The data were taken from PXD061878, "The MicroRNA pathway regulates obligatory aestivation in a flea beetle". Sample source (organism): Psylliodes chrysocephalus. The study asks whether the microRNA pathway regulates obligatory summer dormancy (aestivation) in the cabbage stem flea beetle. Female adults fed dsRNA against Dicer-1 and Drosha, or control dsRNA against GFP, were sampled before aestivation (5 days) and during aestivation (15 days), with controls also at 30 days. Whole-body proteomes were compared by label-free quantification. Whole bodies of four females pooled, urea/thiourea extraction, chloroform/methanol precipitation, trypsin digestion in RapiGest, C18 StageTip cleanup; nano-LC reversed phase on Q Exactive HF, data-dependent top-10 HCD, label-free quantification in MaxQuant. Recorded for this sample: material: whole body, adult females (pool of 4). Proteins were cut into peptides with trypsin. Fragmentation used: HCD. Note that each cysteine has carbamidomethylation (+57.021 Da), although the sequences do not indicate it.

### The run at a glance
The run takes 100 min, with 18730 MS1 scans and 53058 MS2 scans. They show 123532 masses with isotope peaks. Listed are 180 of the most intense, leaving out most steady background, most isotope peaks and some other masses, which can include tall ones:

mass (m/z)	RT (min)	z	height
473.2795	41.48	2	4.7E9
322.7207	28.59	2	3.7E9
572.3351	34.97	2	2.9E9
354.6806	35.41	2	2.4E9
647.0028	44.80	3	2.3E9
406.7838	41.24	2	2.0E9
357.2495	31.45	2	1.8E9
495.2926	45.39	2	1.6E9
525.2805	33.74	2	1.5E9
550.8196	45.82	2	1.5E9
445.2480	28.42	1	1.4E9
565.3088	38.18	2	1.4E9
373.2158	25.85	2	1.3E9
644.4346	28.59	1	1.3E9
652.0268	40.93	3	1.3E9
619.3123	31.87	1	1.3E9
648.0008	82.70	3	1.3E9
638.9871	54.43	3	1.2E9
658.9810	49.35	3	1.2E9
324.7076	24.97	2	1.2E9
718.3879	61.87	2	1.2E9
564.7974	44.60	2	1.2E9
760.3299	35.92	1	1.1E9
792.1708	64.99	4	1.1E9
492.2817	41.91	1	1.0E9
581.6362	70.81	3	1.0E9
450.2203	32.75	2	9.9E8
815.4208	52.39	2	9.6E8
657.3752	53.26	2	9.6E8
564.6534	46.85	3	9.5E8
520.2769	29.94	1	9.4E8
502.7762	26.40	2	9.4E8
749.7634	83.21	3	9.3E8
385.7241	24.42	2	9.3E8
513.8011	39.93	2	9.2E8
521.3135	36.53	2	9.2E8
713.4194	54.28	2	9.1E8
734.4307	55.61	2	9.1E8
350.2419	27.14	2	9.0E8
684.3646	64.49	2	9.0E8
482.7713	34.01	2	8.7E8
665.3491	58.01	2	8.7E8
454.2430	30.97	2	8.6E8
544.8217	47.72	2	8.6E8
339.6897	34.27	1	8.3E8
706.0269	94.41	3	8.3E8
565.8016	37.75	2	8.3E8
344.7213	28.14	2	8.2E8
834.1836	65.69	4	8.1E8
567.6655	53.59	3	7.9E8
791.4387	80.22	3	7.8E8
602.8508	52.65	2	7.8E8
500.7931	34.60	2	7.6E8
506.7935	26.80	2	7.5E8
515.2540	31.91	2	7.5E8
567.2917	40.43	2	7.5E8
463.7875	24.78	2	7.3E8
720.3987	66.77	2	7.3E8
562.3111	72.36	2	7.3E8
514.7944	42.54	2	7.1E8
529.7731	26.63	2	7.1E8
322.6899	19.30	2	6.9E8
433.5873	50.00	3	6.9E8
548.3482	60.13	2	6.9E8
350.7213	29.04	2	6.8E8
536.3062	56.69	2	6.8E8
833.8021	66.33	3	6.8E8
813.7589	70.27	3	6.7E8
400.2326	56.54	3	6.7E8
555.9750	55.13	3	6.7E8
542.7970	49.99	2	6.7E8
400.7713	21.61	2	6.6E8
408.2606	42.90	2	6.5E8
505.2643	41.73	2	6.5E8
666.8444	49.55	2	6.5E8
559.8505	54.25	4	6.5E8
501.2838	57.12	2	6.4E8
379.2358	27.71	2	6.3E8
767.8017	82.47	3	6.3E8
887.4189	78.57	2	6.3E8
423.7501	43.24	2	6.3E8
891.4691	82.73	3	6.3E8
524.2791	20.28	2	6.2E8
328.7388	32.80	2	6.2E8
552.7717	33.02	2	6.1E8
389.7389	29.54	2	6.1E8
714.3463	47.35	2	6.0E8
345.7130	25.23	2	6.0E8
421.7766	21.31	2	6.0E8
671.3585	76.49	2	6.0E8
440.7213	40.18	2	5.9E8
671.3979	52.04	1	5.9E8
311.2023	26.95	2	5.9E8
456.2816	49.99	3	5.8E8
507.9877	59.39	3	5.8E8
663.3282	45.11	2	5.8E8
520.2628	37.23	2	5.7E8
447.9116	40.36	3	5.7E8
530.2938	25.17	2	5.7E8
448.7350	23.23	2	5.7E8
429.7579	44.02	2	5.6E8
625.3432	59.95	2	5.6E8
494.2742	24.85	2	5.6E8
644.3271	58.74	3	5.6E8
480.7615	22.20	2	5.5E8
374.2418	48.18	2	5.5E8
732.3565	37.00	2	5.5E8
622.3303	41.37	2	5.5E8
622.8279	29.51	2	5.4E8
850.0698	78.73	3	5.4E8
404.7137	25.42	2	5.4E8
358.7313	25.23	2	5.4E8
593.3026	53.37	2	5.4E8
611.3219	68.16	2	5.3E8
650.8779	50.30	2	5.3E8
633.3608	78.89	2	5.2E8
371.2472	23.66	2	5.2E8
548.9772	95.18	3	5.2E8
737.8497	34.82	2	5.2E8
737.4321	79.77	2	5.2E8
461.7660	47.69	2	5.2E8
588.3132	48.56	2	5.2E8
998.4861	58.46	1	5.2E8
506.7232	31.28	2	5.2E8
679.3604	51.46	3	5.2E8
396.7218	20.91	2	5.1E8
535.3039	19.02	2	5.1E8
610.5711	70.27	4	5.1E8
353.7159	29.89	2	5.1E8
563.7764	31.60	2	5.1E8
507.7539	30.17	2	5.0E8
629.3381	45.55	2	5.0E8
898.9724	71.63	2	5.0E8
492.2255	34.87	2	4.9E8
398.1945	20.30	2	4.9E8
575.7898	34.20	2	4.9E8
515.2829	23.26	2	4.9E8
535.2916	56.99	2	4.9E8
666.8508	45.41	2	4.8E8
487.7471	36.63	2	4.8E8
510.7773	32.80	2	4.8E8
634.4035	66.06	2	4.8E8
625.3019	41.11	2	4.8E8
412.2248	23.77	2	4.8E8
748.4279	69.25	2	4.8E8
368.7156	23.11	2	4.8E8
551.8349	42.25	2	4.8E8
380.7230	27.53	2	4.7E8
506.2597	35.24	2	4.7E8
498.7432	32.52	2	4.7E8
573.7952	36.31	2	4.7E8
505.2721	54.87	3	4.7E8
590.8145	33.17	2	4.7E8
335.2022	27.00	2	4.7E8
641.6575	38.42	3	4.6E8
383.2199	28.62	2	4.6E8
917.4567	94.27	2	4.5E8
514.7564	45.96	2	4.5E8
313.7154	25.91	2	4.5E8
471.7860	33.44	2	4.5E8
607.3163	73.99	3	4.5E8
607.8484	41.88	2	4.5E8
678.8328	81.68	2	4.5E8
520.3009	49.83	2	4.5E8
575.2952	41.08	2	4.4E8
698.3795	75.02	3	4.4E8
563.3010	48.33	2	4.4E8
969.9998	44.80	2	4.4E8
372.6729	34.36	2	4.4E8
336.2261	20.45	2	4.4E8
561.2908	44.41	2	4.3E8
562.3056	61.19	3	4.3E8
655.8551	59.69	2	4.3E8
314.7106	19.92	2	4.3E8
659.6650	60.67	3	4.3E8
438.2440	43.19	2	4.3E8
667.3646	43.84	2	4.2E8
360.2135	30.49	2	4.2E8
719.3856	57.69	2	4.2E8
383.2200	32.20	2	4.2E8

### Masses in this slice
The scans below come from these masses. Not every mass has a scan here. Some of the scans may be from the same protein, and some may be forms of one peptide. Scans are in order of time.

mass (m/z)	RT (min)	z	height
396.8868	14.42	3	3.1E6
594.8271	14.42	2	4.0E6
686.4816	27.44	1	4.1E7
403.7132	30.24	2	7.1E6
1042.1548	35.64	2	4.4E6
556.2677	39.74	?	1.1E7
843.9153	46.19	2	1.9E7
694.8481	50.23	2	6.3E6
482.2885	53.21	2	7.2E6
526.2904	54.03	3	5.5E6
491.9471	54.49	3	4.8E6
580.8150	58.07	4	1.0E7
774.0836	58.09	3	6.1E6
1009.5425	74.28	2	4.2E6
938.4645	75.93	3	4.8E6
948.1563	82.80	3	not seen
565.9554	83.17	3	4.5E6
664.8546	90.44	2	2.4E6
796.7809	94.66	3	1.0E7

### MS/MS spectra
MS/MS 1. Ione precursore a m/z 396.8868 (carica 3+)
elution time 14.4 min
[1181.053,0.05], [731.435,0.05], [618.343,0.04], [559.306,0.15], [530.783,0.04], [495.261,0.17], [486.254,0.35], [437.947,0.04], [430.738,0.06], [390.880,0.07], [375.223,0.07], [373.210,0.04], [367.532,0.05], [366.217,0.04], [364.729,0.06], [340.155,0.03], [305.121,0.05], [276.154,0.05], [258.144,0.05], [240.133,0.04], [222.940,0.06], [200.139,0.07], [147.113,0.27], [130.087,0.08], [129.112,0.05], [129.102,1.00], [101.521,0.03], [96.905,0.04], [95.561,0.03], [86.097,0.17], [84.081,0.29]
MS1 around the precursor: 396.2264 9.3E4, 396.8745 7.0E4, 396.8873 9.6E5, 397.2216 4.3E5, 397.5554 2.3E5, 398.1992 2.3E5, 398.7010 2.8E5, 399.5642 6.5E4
Peaks accounted for: [(84.081, "imm(K-NH3)"), (86.097, "imm(L/I)"), (129.102, "y1-H2O"), (130.087, "y1-NH3"), (147.113, "y1"), (200.139, "b2"), (258.144, "y2-H2O"), (276.154, "y2"), (366.217, "y6++"), (373.210, "y9+++"), (375.223, "y3"), (390.880, "p-H2O+++"), (430.738, "y7++"), (486.254, "y8-H2O++"), (495.261, "y8++"), (559.306, "y9++"), (618.343, "y5")]
Ranked matches:
1. AKEELDKVEK 99%
Source protein: Calreticulin (PSYICH_LOCUS3617, A0A9P0CJQ3)

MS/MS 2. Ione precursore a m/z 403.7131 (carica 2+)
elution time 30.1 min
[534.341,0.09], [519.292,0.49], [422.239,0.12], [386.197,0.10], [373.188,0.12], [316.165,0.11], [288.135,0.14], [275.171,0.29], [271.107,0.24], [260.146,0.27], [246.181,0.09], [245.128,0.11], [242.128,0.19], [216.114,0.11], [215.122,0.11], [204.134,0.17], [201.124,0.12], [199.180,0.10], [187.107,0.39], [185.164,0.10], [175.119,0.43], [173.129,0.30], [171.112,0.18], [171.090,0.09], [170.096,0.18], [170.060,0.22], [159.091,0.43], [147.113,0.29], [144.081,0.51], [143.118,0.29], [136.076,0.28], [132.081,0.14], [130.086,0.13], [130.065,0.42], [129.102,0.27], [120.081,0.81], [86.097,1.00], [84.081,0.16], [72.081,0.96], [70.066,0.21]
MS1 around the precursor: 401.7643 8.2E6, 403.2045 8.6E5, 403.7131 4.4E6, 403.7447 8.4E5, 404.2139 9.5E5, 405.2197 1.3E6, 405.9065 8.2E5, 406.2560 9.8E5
Peaks accounted for: [(70.066, "imm(P)"), (84.081, "imm(K-NH3)"), (120.081, "imm(F)"), (129.102, "y1-H2O"), (130.086, "y1-NH3"), (147.113, "y1"), (159.091, "imm(W)"), (187.107, "y2-NH3"), (204.134, "y2"), (275.171, "y3"), (288.135, "b2"), (316.165, "internal PFA"), (373.188, "internal PFAG"), (422.239, "y4"), (519.292, "y5")]
Ranked matches:
1. WTPFAGK 99%
Source protein: Multifunctional protein CAD (PSYICH_LOCUS15365, A0A9P0GNE8)

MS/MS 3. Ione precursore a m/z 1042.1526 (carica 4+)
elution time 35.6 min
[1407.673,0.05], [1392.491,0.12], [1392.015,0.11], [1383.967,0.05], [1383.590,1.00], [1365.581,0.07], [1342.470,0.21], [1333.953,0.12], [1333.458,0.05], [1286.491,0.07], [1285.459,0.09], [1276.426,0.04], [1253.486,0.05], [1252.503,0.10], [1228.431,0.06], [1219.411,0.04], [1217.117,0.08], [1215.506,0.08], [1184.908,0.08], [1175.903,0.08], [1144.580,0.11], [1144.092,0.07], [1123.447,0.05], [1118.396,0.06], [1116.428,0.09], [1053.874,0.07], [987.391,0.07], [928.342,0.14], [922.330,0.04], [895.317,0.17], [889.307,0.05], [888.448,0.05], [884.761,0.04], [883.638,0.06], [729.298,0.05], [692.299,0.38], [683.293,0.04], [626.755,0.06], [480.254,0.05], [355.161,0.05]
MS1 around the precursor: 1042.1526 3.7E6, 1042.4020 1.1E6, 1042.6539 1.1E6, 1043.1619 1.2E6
Peaks accounted for: [(355.161, "b4-H2O"), (683.293, "y12-H2O++"), (692.299, "y12++"), (729.298, "y6"), (895.317, "b24+++"), (928.342, "b25+++"), (987.391, "y8"), (1053.874, "b19-H2O++"), (1116.428, "y9"), (1118.396, "b20-H2O++"), (1175.903, "b21-H2O++"), (1184.908, "b21++"), (1215.506, "y10"), (1219.411, "b22-H2O++"), (1228.431, "b22++"), (1276.426, "b23-H2O++"), (1285.459, "b23++"), (1333.458, "b24-H2O++"), (1333.953, "b24-NH3++"), (1342.470, "b24++"), (1365.581, "y12-H2O"), (1383.590, "y12"), (1392.015, "b25++")]
Ranked matches:
1. EAATSDDDKKEDDDDEDDDEDSNNVPAVEEETDHDEL 90%
Source protein: Calreticulin (PSYICH_LOCUS3617, A0A9P0CJQ3)

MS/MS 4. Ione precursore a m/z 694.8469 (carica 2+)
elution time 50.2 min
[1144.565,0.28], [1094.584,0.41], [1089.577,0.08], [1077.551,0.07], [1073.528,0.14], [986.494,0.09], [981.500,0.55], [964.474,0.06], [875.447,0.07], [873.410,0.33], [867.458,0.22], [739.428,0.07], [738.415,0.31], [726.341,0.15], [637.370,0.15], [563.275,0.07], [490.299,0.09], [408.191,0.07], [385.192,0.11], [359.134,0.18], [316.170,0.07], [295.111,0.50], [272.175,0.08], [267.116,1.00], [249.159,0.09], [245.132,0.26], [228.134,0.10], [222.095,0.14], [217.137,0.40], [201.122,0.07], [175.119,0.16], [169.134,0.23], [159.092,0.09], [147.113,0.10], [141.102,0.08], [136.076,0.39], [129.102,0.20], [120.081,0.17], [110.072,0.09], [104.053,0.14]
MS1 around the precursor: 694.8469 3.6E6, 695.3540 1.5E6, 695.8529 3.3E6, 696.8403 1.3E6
Peaks accounted for: [(104.053, "imm(M)"), (120.081, "imm(F)"), (136.076, "imm(Y)"), (175.119, "y1"), (228.134, "internal LN"), (267.116, "a2"), (295.111, "b2"), (408.191, "b3"), (490.299, "y4"), (637.370, "y5"), (738.415, "y6"), (867.458, "y7"), (964.474, "y8-NH3"), (981.500, "y8"), (1077.551, "y9-NH3"), (1094.584, "y9")]
Ranked matches:
1. MYLNETFTTLR 98%
Source protein: Multifunctional protein CAD (PSYICH_LOCUS15365, A0A9P0GNE8)

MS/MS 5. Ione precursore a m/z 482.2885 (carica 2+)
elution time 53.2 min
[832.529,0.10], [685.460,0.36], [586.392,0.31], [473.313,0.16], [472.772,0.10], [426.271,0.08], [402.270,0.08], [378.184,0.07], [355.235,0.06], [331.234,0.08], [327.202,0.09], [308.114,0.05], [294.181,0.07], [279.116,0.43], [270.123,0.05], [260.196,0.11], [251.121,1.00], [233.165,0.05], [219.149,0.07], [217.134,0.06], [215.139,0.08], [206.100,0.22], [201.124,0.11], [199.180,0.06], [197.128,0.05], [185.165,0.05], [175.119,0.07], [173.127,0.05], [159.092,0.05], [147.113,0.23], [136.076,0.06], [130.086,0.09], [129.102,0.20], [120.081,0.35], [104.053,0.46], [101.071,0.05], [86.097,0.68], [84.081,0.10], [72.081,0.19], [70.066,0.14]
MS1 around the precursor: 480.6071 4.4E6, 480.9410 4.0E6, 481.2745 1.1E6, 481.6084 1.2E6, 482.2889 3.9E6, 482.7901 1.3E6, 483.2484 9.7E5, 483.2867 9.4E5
Peaks accounted for: [(72.081, "imm(V)"), (84.081, "imm(K-NH3)"), (86.097, "imm(L/I)"), (104.053, "imm(M)"), (120.081, "imm(F)"), (129.102, "y1-H2O"), (130.086, "y1-NH3"), (147.113, "y1"), (251.121, "a2"), (260.196, "y2"), (279.116, "b2"), (327.202, "internal LAAA"), (331.234, "y3"), (355.235, "internal VLAA"), (378.184, "b3"), (402.270, "y4"), (473.313, "y5"), (586.392, "y6"), (685.460, "y7"), (832.529, "y8")]
Ranked matches:
1. MFVLAAALK 99%
Source protein: Multifunctional protein CAD (PSYICH_LOCUS15365, A0A9P0GNE8)

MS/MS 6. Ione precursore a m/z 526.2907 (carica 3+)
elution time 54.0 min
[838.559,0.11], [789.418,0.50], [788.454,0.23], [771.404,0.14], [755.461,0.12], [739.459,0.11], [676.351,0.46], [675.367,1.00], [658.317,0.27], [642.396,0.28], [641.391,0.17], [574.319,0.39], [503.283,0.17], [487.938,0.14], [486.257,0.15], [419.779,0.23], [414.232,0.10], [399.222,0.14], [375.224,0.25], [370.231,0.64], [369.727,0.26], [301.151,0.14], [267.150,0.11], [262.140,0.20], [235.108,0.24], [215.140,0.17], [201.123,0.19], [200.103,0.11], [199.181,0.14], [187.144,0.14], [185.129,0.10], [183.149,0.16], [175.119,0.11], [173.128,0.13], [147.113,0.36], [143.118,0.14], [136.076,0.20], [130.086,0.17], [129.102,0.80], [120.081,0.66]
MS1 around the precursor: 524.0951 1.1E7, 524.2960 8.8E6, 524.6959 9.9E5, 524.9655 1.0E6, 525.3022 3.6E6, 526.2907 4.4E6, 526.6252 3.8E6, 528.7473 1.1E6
Peaks accounted for: [(120.081, "imm(F)"), (129.102, "y1-H2O"), (130.086, "y1-NH3"), (147.113, "y1"), (173.128, "internal SL-CO"), (187.144, "internal LT-CO"), (200.103, "internal AQ"), (201.123, "internal SL"), (215.140, "internal LT"), (235.108, "a2"), (262.140, "y2"), (301.151, "internal TAQ"), (375.224, "y3"), (399.222, "internal PTSL"), (414.232, "internal KPTS"), (486.257, "y4-NH3"), (503.283, "y4"), (574.319, "y5"), (658.317, "b6-H2O"), (675.367, "y6"), (771.404, "b7-H2O"), (788.454, "y7"), (789.418, "b7")]
Ranked matches:
1. DFKPTSLLTAQLDK 99%
Source protein: Glucosidase II subunit alpha (PSYICH_LOCUS11593, A0A9P0GJ09)

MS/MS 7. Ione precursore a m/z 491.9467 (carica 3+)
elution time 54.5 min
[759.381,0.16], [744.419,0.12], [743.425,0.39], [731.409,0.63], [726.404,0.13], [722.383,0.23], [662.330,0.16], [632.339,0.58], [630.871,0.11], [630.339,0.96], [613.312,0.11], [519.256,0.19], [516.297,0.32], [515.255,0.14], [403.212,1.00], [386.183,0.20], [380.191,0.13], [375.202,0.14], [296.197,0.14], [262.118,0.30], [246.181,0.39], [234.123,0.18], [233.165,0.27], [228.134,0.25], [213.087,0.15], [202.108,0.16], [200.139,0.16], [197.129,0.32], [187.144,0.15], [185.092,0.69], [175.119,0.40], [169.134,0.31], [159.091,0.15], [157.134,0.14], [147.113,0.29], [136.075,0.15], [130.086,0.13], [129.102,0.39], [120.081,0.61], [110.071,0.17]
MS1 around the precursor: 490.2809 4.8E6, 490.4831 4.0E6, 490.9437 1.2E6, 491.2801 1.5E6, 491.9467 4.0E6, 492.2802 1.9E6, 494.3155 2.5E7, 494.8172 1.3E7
Peaks accounted for: [(120.081, "b2-H2O++"), (175.119, "y1"), (200.139, "internal IN-CO"), (202.108, "y3++"), (228.134, "internal IN"), (386.183, "y3-NH3"), (403.212, "y3"), (516.297, "y4"), (519.256, "b4"), (613.312, "y5-NH3"), (630.339, "y5"), (632.339, "b5"), (731.409, "b6"), (743.425, "y6")]
Ranked matches:
1. KQFDLVINLPMR 99%
Source protein: Multifunctional protein CAD (PSYICH_LOCUS15365, A0A9P0GNE8)

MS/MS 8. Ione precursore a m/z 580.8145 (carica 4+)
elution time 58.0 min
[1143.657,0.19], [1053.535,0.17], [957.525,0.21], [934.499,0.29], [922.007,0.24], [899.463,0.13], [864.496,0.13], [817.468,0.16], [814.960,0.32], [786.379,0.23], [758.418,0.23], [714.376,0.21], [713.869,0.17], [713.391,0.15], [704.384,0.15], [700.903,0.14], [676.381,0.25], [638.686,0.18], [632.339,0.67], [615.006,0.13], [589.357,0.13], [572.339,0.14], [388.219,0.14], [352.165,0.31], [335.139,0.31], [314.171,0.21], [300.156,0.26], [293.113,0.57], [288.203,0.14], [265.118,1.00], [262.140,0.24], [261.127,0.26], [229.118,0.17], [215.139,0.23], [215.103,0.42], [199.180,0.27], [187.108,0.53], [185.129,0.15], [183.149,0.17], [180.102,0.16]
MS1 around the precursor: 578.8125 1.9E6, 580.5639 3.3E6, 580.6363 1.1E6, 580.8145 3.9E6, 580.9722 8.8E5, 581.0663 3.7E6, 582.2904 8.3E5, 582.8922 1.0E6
Peaks accounted for: [(185.129, "internal LA"), (187.108, "internal DV-CO"), (215.103, "internal DV"), (215.139, "internal IT"), (229.118, "internal LD"), (262.140, "y2"), (265.118, "a2"), (293.113, "b2"), (300.156, "internal LAD"), (314.171, "internal ELA"), (572.339, "y10++"), (589.357, "y5"), (615.006, "y16+++"), (638.686, "y17+++"), (676.381, "y18+++"), (700.903, "y12++"), (704.384, "y6"), (758.418, "y13++"), (814.960, "y14++"), (817.468, "y7"), (864.496, "y15++"), (922.007, "y16++"), (957.525, "y17++"), (1143.657, "y10")]
Ranked matches:
1. YELADVLDKEPTKLDITIDK at M+1 99%
Source protein: Glucosidase II subunit alpha (PSYICH_LOCUS11593, A0A9P0GJ09)

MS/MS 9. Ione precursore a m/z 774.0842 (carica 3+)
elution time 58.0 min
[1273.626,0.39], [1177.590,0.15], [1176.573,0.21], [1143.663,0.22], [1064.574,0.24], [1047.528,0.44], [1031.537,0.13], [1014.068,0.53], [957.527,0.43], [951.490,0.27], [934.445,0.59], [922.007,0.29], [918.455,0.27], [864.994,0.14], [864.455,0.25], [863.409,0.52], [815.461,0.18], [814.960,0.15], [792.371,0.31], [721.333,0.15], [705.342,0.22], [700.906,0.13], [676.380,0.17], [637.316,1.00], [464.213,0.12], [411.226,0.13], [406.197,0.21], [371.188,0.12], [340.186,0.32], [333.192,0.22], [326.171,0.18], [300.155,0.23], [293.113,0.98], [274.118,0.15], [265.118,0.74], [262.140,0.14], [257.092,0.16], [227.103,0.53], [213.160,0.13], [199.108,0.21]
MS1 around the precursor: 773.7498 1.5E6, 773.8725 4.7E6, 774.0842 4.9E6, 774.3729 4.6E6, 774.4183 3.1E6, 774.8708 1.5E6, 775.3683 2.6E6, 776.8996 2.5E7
Peaks accounted for: [(199.108, "internal PT"), (213.160, "internal VL"), (227.103, "internal EP"), (262.140, "y2"), (265.118, "a2"), (293.113, "b2"), (300.155, "internal LAD"), (406.197, "b3"), (637.316, "b11++"), (676.380, "y18+++"), (700.906, "y12++"), (814.960, "y14++"), (815.461, "y14++ isotope"), (922.007, "y16++"), (957.527, "y17++"), (1014.068, "y18++"), (1047.528, "b9"), (1143.663, "y10"), (1176.573, "b10"), (1273.626, "b11")]
Ranked matches:
1. YELADVLDKEPTKLDITIDK at M+1 90%
Source protein: Glucosidase II subunit alpha (PSYICH_LOCUS11593, A0A9P0GJ09)

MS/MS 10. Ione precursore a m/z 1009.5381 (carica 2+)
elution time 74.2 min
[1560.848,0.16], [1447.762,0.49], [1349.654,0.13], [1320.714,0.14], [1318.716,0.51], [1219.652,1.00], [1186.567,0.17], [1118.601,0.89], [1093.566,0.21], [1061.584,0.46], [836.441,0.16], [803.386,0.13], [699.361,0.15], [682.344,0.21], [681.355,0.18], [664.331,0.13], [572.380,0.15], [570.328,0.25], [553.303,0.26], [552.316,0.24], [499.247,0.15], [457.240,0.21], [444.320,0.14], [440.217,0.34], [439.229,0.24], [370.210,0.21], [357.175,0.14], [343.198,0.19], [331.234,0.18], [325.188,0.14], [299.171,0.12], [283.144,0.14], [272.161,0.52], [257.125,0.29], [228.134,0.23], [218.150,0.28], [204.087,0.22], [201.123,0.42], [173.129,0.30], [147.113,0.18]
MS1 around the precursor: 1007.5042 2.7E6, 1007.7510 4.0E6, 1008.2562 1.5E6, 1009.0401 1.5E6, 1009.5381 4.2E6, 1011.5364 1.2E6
Peaks accounted for: [(147.113, "y1"), (173.129, "a2"), (201.123, "b2"), (218.150, "y2"), (228.134, "internal NL"), (257.125, "internal AAN"), (272.161, "b3"), (299.171, "internal ANL"), (325.188, "b4-H2O"), (331.234, "y3"), (343.198, "b4"), (357.175, "internal NLE"), (370.210, "internal IAAN"), (439.229, "b5-H2O"), (440.217, "b5-NH3"), (444.320, "y4"), (457.240, "b5"), (552.316, "b6-H2O"), (553.303, "b6-NH3"), (570.328, "b6"), (572.380, "y5"), (681.355, "b7-H2O"), (682.344, "b7-NH3"), (699.361, "b7"), (1061.584, "y9"), (1118.601, "y10"), (1219.652, "y11"), (1318.716, "y12"), (1447.762, "y13"), (1560.848, "y14")]
Ranked matches:
1. SIAANLEVTGPFNMQLIAK at M+1 90%
Source protein: Multifunctional protein CAD (PSYICH_LOCUS15365, A0A9P0GNE8)

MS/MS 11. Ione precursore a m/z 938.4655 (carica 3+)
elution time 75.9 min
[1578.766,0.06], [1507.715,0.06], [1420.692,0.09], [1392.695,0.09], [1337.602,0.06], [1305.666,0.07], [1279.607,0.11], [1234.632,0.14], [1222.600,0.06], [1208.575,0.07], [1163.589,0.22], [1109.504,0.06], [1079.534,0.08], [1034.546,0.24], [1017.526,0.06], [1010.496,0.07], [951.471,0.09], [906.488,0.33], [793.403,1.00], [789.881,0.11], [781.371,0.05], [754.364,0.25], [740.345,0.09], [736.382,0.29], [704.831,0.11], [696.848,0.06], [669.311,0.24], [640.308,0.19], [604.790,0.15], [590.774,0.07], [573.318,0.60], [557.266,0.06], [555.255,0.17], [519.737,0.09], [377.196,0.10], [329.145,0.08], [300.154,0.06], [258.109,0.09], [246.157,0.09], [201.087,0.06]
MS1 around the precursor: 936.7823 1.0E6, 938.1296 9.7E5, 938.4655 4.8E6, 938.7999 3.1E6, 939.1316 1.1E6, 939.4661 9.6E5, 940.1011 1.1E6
Peaks accounted for: [(201.087, "internal EA"), (246.157, "y2"), (258.109, "internal QE"), (300.154, "internal ALD"), (329.145, "internal QEA"), (377.196, "y3"), (573.318, "y5"), (604.790, "b12++"), (640.308, "b13++"), (696.848, "b14++"), (736.382, "y6"), (754.364, "b15++"), (781.371, "b16-NH3++"), (789.881, "b16++"), (793.403, "y7"), (906.488, "y8"), (951.471, "b10"), (1010.496, "b20++"), (1017.526, "y9-NH3"), (1034.546, "y9"), (1079.534, "b11"), (1163.589, "y10"), (1208.575, "b12"), (1234.632, "y11"), (1279.607, "b13"), (1305.666, "y12"), (1392.695, "b14"), (1420.692, "y13"), (1507.715, "b15"), (1578.766, "b16")]
Ranked matches:
1. VAPSMAAHSVQEALDAAEQLGYPVMAR at M+1 99%
Source protein: Multifunctional protein CAD (PSYICH_LOCUS15365, A0A9P0GNE8)

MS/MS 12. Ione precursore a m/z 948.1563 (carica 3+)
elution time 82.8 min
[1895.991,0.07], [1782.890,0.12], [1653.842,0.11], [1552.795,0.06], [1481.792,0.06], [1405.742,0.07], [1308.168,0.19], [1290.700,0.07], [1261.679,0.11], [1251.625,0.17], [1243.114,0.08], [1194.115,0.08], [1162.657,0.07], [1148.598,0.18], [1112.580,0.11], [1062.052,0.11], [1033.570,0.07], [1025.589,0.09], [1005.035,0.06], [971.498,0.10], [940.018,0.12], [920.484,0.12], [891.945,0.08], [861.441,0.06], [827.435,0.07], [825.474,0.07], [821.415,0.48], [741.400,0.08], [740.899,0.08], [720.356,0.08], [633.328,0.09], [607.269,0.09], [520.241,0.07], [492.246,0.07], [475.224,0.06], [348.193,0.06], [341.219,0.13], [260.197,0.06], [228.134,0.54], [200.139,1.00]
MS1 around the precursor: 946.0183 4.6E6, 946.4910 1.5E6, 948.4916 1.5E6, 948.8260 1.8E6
Peaks accounted for: [(200.139, "a2"), (228.134, "b2"), (260.197, "y2"), (341.219, "b3"), (492.246, "internal YTNL"), (720.356, "b6"), (825.474, "y7"), (827.435, "y14++"), (891.945, "y15++"), (1005.035, "y17++"), (1025.589, "y9"), (1062.052, "y18++"), (1112.580, "y19++"), (1162.657, "y10"), (1194.115, "y20++"), (1243.114, "y21-NH3++"), (1251.625, "y21++"), (1290.700, "y11"), (1308.168, "y22++"), (1405.742, "y12"), (1552.795, "y13"), (1653.842, "y14"), (1782.890, "y15"), (1895.991, "y16")]
Ranked matches:
1. NIIDYTNLLETFDQHSLTYSTLLK 99%
Source protein: Multifunctional protein CAD (PSYICH_LOCUS15365, A0A9P0GNE8)

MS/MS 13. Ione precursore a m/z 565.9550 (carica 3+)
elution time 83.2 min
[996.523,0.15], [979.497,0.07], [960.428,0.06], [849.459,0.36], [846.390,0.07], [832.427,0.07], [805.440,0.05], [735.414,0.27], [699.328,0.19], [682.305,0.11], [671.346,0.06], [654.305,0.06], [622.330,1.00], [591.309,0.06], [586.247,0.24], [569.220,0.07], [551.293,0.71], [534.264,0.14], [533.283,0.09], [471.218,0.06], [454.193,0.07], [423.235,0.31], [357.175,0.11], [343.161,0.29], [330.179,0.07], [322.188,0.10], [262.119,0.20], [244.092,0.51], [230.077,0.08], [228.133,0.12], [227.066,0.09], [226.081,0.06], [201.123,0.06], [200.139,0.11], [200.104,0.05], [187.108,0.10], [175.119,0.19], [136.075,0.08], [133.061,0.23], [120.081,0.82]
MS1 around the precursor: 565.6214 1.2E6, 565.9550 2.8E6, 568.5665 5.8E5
Peaks accounted for: [(120.081, "imm(F)"), (175.119, "y1"), (200.104, "internal AQ"), (200.139, "internal LN-CO"), (226.081, "b2-H2O"), (227.066, "b2-NH3"), (228.133, "internal LN"), (230.077, "internal ND"), (244.092, "b2"), (262.119, "internal FN"), (322.188, "y2"), (343.161, "internal LND"), (357.175, "b3"), (423.235, "y3"), (454.193, "b4-NH3"), (471.218, "b4"), (533.283, "y4-H2O"), (534.264, "y4-NH3"), (551.293, "y4"), (569.220, "b5-NH3"), (586.247, "b5"), (622.330, "y5"), (682.305, "b6-NH3"), (699.328, "b6"), (735.414, "y6"), (832.427, "y7-NH3"), (846.390, "b7"), (849.459, "y7"), (979.497, "y8-NH3"), (996.523, "y8")]
Ranked matches:
1. DQLNDIFNLAQTFR at M+1 99%
Source protein: Multifunctional protein CAD (PSYICH_LOCUS15365, A0A9P0GNE8)

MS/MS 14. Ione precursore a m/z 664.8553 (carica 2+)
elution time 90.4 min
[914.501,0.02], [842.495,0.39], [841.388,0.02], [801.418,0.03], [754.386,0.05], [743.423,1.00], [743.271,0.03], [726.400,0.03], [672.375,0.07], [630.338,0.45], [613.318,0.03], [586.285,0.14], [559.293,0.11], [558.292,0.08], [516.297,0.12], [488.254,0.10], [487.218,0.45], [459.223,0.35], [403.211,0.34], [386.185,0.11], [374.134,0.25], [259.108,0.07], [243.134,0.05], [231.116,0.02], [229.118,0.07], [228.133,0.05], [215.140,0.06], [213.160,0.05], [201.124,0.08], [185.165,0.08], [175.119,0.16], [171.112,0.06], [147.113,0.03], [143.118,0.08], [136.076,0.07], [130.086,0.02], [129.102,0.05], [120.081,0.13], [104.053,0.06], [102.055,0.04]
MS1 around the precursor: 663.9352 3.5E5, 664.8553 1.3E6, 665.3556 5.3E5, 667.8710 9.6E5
Compared with scan 7, this peptide measures about 145.12 Da lighter. Shared peaks include scan 7's y1, y3, y4, y5 and y6. Shifted by that mass: scan 7's b4 to 374.134 (b3 here), b5 to 487.218 (b4 here), b6 to 586.285 (b5 here).
Peaks accounted for: [(104.053, "imm(M)"), (120.081, "imm(F)"), (175.119, "y1"), (185.165, "internal LV-CO"), (201.124, "internal DL-CO"), (213.160, "internal LV"), (228.133, "internal IN"), (229.118, "internal DL"), (231.116, "a2"), (259.108, "b2"), (374.134, "b3"), (386.185, "y3-NH3"), (403.211, "y3"), (459.223, "a4"), (487.218, "b4"), (516.297, "y4"), (558.292, "a5"), (586.285, "b5"), (613.318, "y5-NH3"), (630.338, "y5"), (726.400, "y6-NH3"), (743.423, "y6"), (842.495, "y7")]
Ranked matches:
1. [-17.0265]-QFDLVINLPMR 99%
Source protein: Multifunctional protein CAD (PSYICH_LOCUS15365, A0A9P0GNE8)

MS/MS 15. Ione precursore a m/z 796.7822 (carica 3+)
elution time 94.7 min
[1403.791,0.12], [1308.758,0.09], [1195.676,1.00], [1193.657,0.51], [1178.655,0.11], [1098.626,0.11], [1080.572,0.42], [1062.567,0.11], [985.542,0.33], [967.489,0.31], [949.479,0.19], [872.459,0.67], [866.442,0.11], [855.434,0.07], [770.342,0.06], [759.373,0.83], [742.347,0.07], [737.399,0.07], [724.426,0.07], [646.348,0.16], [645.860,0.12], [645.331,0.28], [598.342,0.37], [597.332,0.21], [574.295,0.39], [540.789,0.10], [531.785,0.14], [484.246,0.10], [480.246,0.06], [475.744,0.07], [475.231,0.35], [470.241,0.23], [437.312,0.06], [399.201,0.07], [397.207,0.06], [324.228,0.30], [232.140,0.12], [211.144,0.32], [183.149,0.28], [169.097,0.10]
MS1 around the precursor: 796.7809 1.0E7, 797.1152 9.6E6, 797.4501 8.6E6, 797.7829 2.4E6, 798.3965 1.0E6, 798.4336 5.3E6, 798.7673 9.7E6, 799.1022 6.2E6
Peaks accounted for: [(169.097, "b2"), (183.149, "internal LP-CO"), (211.144, "internal LP"), (232.140, "y2"), (324.228, "internal ILP"), (397.207, "internal PGLE"), (399.201, "internal PPGF"), (437.312, "internal ILPL"), (470.241, "b5"), (475.231, "y4"), (574.295, "y5"), (598.342, "y11++"), (645.331, "y6"), (737.399, "b8"), (742.347, "y7-NH3"), (759.373, "y7"), (855.434, "y8-NH3"), (866.442, "b9"), (872.459, "y8"), (949.479, "b10-H2O"), (967.489, "b10"), (985.542, "y9"), (1062.567, "b11-H2O"), (1080.572, "b11"), (1098.626, "y10"), (1178.655, "y11-NH3"), (1193.657, "b12"), (1195.676, "y11"), (1308.758, "y12"), (1403.791, "b14")]
Ranked matches:
1. APPGFPGLETILPLLLNAVNEGR 98%
Source protein: Multifunctional protein CAD (PSYICH_LOCUS15365, A0A9P0GNE8)

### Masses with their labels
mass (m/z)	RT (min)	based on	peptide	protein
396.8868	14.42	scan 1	AKEELDKVEK	Calreticulin (A0A9P0CJQ3)
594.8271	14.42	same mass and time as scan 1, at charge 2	AKEELDKVEK	Calreticulin (A0A9P0CJQ3)
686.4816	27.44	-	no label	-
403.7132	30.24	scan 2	WTPFAGK	Multifunctional protein CAD (A0A9P0GNE8)
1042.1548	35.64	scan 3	EAATSDDDKKEDDDDEDDDEDSNNVPAVEEETDHDEL	Calreticulin (A0A9P0CJQ3)
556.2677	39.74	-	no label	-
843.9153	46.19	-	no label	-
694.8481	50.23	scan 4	MYLNETFTTLR	Multifunctional protein CAD (A0A9P0GNE8)
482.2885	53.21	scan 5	MFVLAAALK	Multifunctional protein CAD (A0A9P0GNE8)
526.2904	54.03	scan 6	DFKPTSLLTAQLDK	Glucosidase II subunit alpha (A0A9P0GJ09)
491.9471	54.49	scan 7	KQFDLVINLPMR	Multifunctional protein CAD (A0A9P0GNE8)
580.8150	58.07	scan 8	YELADVLDKEPTKLDITIDK at M+1	Glucosidase II subunit alpha (A0A9P0GJ09)
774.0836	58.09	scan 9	YELADVLDKEPTKLDITIDK at M+1	Glucosidase II subunit alpha (A0A9P0GJ09)
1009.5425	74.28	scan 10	SIAANLEVTGPFNMQLIAK at M+1	Multifunctional protein CAD (A0A9P0GNE8)
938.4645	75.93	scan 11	VAPSMAAHSVQEALDAAEQLGYPVMAR at M+1	Multifunctional protein CAD (A0A9P0GNE8)
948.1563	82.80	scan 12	NIIDYTNLLETFDQHSLTYSTLLK	Multifunctional protein CAD (A0A9P0GNE8)
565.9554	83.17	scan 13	DQLNDIFNLAQTFR at M+1	Multifunctional protein CAD (A0A9P0GNE8)
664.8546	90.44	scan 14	[-17.0265]-QFDLVINLPMR	Multifunctional protein CAD (A0A9P0GNE8)
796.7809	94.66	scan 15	APPGFPGLETILPLLLNAVNEGR	Multifunctional protein CAD (A0A9P0GNE8)

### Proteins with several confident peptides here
- Scans 1 and 3: 2 peptides of Calreticulin (PSYICH_LOCUS3617, A0A9P0CJQ3). These scans cover residues 355-401 of its 401 residues.
- Scans 2, 4, 5, 7, 10, 11, 12, 13, 14 and 15: 10 peptides of Multifunctional protein CAD (PSYICH_LOCUS15365, A0A9P0GNE8). These scans cover residues 532-558, 814-822, 846-869, 1192-1210, 1392-1403, 1562-1572, 1705-1727, 1776-1782 and 1941-1954 of its 2232 residues.
- Scans 6, 8 and 9: 2 peptides of Glucosidase II subunit alpha (PSYICH_LOCUS11593, A0A9P0GJ09). These scans cover residues 7-20 and 64-83 of its 802 residues.